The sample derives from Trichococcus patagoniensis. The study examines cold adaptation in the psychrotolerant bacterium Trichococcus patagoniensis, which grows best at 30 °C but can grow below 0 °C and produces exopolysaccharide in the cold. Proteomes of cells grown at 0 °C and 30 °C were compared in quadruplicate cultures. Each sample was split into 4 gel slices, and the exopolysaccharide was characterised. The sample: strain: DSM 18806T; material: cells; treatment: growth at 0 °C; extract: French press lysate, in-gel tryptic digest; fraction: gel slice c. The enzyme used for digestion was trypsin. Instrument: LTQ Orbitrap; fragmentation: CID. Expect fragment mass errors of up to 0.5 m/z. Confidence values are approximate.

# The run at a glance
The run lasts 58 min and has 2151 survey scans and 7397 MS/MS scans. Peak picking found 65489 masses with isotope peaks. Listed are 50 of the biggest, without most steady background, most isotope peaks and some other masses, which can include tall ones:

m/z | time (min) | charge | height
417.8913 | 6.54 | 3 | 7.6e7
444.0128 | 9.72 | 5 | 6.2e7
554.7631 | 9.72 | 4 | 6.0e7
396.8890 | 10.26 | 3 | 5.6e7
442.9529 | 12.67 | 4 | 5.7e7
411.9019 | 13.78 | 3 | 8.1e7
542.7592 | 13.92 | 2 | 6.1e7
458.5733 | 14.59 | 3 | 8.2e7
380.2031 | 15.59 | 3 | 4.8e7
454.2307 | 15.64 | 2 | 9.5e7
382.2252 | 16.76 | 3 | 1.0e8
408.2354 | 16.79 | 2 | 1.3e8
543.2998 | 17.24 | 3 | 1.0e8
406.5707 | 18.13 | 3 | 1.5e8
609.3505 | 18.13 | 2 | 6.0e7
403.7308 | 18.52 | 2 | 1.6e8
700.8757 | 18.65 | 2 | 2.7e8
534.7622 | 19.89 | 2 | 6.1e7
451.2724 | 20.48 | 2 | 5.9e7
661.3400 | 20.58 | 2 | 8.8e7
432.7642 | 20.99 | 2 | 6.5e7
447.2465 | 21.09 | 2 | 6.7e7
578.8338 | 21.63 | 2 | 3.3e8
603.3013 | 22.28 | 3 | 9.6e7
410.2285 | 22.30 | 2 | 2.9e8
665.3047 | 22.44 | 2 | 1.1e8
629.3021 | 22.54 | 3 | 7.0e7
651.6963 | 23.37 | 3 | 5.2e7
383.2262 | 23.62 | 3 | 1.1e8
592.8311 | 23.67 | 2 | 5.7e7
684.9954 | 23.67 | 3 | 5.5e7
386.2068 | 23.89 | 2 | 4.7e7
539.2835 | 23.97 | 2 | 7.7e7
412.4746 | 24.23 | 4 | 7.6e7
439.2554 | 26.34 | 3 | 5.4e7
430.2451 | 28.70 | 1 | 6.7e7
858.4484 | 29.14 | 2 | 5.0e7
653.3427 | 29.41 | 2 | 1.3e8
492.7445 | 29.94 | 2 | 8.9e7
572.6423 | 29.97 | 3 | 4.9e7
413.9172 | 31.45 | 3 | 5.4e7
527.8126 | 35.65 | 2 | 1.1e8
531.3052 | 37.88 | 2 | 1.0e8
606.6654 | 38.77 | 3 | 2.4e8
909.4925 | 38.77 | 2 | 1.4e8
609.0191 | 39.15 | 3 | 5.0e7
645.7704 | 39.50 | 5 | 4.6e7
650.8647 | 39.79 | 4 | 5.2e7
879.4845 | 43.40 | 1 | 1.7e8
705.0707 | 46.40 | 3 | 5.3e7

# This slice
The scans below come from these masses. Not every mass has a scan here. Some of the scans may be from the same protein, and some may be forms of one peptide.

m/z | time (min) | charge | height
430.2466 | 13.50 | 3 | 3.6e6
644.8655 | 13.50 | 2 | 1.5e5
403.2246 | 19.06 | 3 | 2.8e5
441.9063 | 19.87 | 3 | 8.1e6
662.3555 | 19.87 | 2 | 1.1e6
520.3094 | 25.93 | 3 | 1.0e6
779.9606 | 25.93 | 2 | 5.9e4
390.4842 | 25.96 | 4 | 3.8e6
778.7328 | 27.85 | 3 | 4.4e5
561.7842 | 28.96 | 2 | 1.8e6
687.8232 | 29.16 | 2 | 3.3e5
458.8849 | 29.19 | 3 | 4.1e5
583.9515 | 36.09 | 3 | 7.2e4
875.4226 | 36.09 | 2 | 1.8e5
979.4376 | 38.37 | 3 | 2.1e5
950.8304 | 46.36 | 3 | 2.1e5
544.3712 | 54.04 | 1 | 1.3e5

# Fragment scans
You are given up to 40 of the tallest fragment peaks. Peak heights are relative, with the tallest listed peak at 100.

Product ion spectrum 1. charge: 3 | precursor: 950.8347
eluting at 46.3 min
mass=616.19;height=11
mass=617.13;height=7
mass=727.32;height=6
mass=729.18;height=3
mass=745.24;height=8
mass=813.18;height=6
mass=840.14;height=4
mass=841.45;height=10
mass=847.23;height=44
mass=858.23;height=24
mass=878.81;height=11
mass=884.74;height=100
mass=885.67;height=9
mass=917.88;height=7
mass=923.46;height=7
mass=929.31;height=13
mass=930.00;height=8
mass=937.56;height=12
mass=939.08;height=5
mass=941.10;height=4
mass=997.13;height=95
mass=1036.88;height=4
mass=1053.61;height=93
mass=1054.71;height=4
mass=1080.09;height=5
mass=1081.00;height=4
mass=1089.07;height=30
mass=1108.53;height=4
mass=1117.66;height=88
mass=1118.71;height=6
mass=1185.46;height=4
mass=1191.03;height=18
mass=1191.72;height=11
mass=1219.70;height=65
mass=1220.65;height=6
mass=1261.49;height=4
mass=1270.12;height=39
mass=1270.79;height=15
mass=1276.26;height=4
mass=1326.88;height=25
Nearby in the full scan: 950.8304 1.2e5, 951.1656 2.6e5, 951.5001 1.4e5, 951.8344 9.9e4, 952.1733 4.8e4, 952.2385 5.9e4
Peak assignments: 616.19 is y6; 841.45 is y15++; 997.13 is y18++ +TPL; 1053.61 is y19++ +I; 1089.07 is y20++ +A; 1117.66 is y21++ +G; 1191.03 is y22++ +M(ox); 1219.70 is y23++ +G; 1270.12 is y24++ +T; 847.23 is y24+++; 1326.88 is y25++ +I; 884.74 is y25+++; 917.88 is y26+++ +V; 745.24 is b8; 858.23 is b9 +I; 937.56 is y17-H2O++; 1108.53 is y21-H2O++; 878.81 is y25-H2O+++; 727.32 is b8-H2O
What it could be:
- VVITGM(ox)GAITPLGNTVTEYWDGIKNGK [0.99]
Protein: 3-oxoacyl-[acyl-carrier-protein] synthase 2 (C8U37_10974, A0A2T5IKG9)

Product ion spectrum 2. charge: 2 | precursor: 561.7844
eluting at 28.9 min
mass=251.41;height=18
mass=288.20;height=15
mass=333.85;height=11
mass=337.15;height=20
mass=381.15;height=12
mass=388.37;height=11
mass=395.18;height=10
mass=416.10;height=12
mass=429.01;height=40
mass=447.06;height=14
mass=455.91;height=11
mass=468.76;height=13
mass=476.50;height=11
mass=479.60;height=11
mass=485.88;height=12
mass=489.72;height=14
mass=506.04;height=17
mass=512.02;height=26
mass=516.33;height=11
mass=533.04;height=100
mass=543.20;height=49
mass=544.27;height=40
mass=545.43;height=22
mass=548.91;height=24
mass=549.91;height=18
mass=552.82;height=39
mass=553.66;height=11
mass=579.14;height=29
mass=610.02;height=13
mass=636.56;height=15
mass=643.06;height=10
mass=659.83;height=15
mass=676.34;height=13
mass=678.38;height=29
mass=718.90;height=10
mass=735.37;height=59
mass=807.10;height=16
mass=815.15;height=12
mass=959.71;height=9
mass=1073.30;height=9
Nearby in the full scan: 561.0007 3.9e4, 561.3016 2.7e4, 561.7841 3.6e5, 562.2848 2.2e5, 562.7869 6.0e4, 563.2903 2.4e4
Peak assignments: no ion series assigned
What it could be: no peptide assigned

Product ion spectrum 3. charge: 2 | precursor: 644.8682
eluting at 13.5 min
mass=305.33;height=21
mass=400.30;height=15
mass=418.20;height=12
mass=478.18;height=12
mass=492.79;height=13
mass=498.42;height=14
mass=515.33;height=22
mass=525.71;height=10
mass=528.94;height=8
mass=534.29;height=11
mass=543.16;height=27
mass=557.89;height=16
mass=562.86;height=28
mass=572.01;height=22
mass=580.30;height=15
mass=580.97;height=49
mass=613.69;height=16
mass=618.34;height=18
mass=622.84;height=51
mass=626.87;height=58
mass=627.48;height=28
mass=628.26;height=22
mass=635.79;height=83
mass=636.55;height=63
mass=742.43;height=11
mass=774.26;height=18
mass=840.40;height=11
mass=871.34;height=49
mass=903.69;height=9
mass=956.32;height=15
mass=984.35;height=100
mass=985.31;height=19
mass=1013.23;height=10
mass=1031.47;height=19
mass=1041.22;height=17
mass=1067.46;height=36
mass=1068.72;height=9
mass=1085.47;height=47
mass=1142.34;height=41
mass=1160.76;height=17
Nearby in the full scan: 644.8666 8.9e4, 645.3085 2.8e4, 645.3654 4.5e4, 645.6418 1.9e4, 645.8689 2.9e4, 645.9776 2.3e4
Peak assignments: 418.20 is y4; 774.26 is y7 +LNE; 1031.47 is y9 +KE; 515.33 is b4; 742.43 is b6 +LN; 871.34 is b7 +E; 984.35 is b8 +L; 492.79 is b8++; 1085.47 is b9 +T; 1142.34 is b10 +G; 1067.46 is b9-H2O; 635.79 is parent-H2O++; 985.31 is b8 13C
What it could be:
- TRKELNELTGK [0.99]
Protein: Small ribosomal subunit protein uS3 (rpsC, A0A2T5IP89)

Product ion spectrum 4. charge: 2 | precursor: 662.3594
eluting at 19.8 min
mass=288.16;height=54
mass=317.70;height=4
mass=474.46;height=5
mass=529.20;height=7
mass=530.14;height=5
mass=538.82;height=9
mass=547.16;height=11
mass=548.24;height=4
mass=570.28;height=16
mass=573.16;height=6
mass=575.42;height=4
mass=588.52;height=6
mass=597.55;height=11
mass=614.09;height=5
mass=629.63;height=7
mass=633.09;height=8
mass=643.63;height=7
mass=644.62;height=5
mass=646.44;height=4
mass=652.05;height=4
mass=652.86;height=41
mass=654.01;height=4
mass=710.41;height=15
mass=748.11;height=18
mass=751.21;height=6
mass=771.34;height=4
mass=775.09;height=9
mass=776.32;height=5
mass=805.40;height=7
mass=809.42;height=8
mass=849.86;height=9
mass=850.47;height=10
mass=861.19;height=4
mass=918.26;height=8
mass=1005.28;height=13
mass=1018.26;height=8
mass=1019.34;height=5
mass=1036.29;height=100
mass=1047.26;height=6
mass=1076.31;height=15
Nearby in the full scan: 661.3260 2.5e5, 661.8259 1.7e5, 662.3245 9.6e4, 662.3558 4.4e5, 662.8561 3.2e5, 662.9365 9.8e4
Peak assignments: 288.16 is y2 +IR; 474.46 is y4 +AD; 573.16 is y5 +V; 710.41 is y6 +H; 809.42 is y7 +V; 570.28 is y10++ +SNE; 614.09 is b6; 751.21 is b7 +H; 850.47 is b8 +V; 1036.29 is b10 +AD; 652.86 is parent-H2O++
What it could be:
- LASNEVHVADIR [0.99]
Protein: O-acetylhomoserine (Thiol)-lyase (C8U37_101176, A0A2T5IR78)

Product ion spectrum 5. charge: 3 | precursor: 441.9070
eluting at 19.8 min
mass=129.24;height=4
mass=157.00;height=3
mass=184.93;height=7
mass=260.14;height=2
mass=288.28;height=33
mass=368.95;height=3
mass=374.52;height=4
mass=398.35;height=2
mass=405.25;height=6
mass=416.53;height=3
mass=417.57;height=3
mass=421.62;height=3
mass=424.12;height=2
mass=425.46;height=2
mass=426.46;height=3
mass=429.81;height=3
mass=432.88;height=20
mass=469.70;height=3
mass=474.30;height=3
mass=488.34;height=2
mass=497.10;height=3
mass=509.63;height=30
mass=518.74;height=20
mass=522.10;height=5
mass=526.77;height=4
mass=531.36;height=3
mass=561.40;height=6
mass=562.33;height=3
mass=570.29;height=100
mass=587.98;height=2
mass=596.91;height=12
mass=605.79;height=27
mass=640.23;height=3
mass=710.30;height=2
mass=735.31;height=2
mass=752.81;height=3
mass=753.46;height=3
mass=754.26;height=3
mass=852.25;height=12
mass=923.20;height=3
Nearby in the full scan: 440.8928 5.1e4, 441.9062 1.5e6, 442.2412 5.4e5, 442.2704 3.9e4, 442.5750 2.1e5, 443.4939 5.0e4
Same neutral mass as scan 4, at another charge and at about the same time. Recurring here: that scan's y2, y4, y6 and y10++.
Peak assignments: 288.28 is y2 +IR; 474.30 is y4 +AD; 710.30 is y6 +HV; 405.25 is y7++ +V; 469.70 is y8++ +E; 526.77 is y9++ +N; 570.29 is y10++ +S; 605.79 is y11++ +A; 518.74 is b10++; 596.91 is y11-H2O++; 509.63 is b10-H2O++
What it could be:
- LASNEVHVADIR [0.99]
Protein: O-acetylhomoserine (Thiol)-lyase (C8U37_101176, A0A2T5IR78)

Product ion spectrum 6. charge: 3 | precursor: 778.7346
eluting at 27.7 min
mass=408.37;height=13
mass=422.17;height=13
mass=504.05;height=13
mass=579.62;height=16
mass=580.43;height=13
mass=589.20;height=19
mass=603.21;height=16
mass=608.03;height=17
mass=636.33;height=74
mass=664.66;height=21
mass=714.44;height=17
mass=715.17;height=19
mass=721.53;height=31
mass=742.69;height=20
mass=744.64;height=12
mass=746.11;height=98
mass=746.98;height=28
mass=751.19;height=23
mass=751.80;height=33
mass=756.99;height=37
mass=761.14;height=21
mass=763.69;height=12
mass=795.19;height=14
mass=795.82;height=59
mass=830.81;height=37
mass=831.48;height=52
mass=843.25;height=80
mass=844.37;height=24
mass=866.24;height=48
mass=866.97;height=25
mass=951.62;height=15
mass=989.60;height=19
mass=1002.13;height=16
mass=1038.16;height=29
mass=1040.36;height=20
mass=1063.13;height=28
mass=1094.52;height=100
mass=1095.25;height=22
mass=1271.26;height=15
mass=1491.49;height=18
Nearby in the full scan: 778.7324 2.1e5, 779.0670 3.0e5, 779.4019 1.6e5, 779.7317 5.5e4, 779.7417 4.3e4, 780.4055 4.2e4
Peak assignments: 603.21 is y6; 504.05 is y10++; 589.20 is y12++ +IG; 1040.36 is y20++; 636.33 is b11++; 664.66 is b12++ +G; 721.53 is b13++ +N; 795.82 is b14++ +M(ox); 830.81 is b15++ +A; 866.24 is b16++ +A; 1038.16 is b20++; 1094.52 is b21++ +I; 989.60 is y10-NH3
What it could be:
- RVPPMFVPM(diox)AIGNM(ox)AAGNTAIK [0.40]
- RVPPM(diox)FVPMAIGNM(ox)AAGNTAIK [0.30]
- RVPPM(ox)FVPM(diox)AIGNMAAGNTAIK [0.15]
- other [0.15]
Protein: 3-oxoacyl-[acyl-carrier-protein] synthase 2 (C8U37_10974, A0A2T5IKG9)

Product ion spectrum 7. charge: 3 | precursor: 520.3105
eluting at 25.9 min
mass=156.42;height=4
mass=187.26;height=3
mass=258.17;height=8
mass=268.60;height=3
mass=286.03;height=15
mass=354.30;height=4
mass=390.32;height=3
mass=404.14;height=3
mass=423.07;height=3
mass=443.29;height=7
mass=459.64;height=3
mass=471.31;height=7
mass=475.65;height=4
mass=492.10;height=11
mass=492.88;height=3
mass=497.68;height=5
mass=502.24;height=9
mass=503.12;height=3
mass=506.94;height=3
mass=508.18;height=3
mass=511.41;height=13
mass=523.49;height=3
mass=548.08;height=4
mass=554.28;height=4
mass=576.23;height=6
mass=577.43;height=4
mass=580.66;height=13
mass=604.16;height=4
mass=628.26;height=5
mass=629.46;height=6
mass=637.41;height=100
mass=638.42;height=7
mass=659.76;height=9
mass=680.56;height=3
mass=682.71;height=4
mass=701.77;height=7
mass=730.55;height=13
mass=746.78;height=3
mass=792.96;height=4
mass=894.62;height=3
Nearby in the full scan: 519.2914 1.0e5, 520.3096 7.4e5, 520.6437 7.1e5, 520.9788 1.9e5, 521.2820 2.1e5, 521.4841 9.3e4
Peak assignments: 443.29 is y4; 580.66 is y10++; 637.41 is y11++ +I; 730.55 is y12++ +W; 286.03 is b2 +VW; 502.24 is b8++
What it could be:
- VWIYRGEVLPAKK [0.90]
Protein: Small ribosomal subunit protein uS3 (rpsC, A0A2T5IP89)

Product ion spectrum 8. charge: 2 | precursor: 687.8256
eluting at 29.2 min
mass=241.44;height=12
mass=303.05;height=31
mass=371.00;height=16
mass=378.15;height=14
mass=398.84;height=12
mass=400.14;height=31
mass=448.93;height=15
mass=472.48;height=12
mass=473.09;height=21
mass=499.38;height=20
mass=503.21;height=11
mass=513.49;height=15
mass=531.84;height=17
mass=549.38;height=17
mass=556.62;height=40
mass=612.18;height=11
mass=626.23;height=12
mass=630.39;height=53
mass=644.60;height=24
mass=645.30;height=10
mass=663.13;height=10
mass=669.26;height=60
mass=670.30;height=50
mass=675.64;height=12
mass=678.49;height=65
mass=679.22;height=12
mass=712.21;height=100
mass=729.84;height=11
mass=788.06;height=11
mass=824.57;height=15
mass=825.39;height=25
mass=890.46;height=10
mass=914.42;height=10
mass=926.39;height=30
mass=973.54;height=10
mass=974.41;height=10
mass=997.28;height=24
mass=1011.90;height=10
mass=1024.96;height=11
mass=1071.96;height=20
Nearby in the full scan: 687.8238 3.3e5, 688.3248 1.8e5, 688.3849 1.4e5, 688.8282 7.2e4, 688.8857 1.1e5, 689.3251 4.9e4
Peak assignments: 303.05 is y2 +RK; 549.38 is y4 +MD; 712.21 is y5 +Y; 825.39 is y6 +L; 926.39 is y7 +T; 997.28 is y8 +A; 499.38 is y8++; 556.62 is y9++ +D; 630.39 is y10++ +F; 378.15 is b3 +DFD; 448.93 is b4 +A; 663.13 is b6 +TL; 400.14 is y3-H2O; 645.30 is b6-H2O; 678.49 is parent-H2O++
What it could be:
- DFDATLYMDRK [0.99]
Protein: 3-oxoacyl-[acyl-carrier-protein] synthase 2 (C8U37_10974, A0A2T5IKG9)

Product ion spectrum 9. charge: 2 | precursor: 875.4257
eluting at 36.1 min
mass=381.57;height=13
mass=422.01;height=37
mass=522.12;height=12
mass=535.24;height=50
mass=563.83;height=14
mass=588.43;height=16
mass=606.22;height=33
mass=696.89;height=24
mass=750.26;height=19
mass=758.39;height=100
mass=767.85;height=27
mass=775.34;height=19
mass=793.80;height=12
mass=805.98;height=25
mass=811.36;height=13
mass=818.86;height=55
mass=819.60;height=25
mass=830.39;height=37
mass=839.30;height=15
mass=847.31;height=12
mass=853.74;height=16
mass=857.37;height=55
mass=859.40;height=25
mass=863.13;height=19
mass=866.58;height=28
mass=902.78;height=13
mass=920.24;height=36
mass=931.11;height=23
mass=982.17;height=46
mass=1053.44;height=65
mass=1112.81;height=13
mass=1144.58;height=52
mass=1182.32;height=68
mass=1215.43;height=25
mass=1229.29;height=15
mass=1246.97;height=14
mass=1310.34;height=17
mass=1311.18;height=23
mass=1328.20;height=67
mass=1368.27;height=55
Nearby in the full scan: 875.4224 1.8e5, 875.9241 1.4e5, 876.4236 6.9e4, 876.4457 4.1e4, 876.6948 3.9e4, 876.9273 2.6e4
Peak assignments: 422.01 is y4; 535.24 is y5 +I; 606.22 is y6 +A; 982.17 is y9 +YNV; 1053.44 is y10 +A; 1182.32 is y11 +E; 1368.27 is y13 +GE; 758.39 is y14++ +F; 793.80 is y15++ +A; 696.89 is b6; 767.85 is b7 +A; 931.11 is b8 +Y; 1215.43 is b11 +NVA; 1328.20 is b12 +I; 1310.34 is b12-H2O; 1311.18 is y12 or b12-NH3
What it could be:
- YAFGEEAYNVAISSTK [0.99]
Protein: 3-oxoacyl-[acyl-carrier-protein] synthase 2 (C8U37_10974, A0A2T5IKG9)

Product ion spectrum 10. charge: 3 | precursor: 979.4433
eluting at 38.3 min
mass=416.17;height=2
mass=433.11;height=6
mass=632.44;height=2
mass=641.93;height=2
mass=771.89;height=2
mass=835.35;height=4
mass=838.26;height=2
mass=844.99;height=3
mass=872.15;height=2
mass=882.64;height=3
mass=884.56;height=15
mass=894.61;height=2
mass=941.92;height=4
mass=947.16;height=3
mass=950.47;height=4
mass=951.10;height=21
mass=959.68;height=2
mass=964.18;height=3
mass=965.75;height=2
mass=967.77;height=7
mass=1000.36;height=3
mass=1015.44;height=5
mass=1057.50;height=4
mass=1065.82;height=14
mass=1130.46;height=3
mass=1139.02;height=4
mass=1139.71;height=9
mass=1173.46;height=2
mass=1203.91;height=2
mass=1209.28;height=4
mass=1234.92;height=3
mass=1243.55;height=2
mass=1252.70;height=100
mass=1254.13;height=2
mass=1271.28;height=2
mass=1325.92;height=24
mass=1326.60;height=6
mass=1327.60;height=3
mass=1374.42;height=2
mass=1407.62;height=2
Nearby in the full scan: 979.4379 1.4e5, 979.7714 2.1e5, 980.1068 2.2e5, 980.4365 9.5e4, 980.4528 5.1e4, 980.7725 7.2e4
Peak assignments: 844.99 is y14++; 951.10 is y16++ +PD; 1015.44 is y17++ +E; 1065.82 is y18++ +T; 1139.71 is y19++ +F; 1203.91 is y20++ +E; 1252.70 is y21++ +P; 1325.92 is y22++ +F; 884.56 is y22+++; 433.11 is b4; 967.77 is b17++; 1130.46 is y19-H2O++
What it could be:
- NGNFPEFTEPDESYHGIVYTESFEK [0.90]
Protein: O-acetylhomoserine (Thiol)-lyase (C8U37_101176, A0A2T5IR78)

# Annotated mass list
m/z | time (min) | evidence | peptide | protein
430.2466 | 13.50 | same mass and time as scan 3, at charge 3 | TRKELNELTGK | rpsC
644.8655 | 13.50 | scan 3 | TRKELNELTGK | rpsC
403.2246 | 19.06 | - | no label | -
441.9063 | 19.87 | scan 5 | LASNEVHVADIR | O-acetylhomoserine (Thiol)-lyase (A0A2T5IR78)
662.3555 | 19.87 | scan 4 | LASNEVHVADIR | O-acetylhomoserine (Thiol)-lyase (A0A2T5IR78)
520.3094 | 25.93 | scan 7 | VWIYRGEVLPAKK | rpsC
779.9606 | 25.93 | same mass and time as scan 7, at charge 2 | VWIYRGEVLPAKK | rpsC
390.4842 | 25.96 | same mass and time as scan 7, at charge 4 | VWIYRGEVLPAKK | rpsC
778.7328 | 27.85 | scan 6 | RVPPMFVPM(diox)AIGNM(ox)AAGNTAIK (site uncertain) | 3-oxoacyl-[acyl-carrier-protein] synthase 2 (A0A2T5IKG9)
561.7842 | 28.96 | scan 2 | no label | -
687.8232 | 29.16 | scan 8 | DFDATLYMDRK | 3-oxoacyl-[acyl-carrier-protein] synthase 2 (A0A2T5IKG9)
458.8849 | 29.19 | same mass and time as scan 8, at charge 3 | DFDATLYMDRK | 3-oxoacyl-[acyl-carrier-protein] synthase 2 (A0A2T5IKG9)
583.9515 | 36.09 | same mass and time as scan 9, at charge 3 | YAFGEEAYNVAISSTK | 3-oxoacyl-[acyl-carrier-protein] synthase 2 (A0A2T5IKG9)
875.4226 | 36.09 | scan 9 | YAFGEEAYNVAISSTK | 3-oxoacyl-[acyl-carrier-protein] synthase 2 (A0A2T5IKG9)
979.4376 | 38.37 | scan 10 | NGNFPEFTEPDESYHGIVYTESFEK | O-acetylhomoserine (Thiol)-lyase (A0A2T5IR78)
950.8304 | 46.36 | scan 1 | VVITGM(ox)GAITPLGNTVTEYWDGIKNGK | 3-oxoacyl-[acyl-carrier-protein] synthase 2 (A0A2T5IKG9)
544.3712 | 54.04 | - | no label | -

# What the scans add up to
- Scans 1, 6, 8 and 9: 4 peptides of 3-oxoacyl-[acyl-carrier-protein] synthase 2 (C8U37_10974, A0A2T5IKG9). These scans cover residues 4-30, 54-64, 127-148 and 318-333 of its 411 residues.
- Scans 3 and 7: 2 peptides of Small ribosomal subunit protein uS3 (rpsC, A0A2T5IP89). These scans cover residues 86-96 and 199-211 of its 218 residues.
- Scans 4, 5 and 10: 2 peptides of O-acetylhomoserine (Thiol)-lyase (C8U37_101176, A0A2T5IR78). These scans cover residues 227-251 and 358-369 of its 430 residues.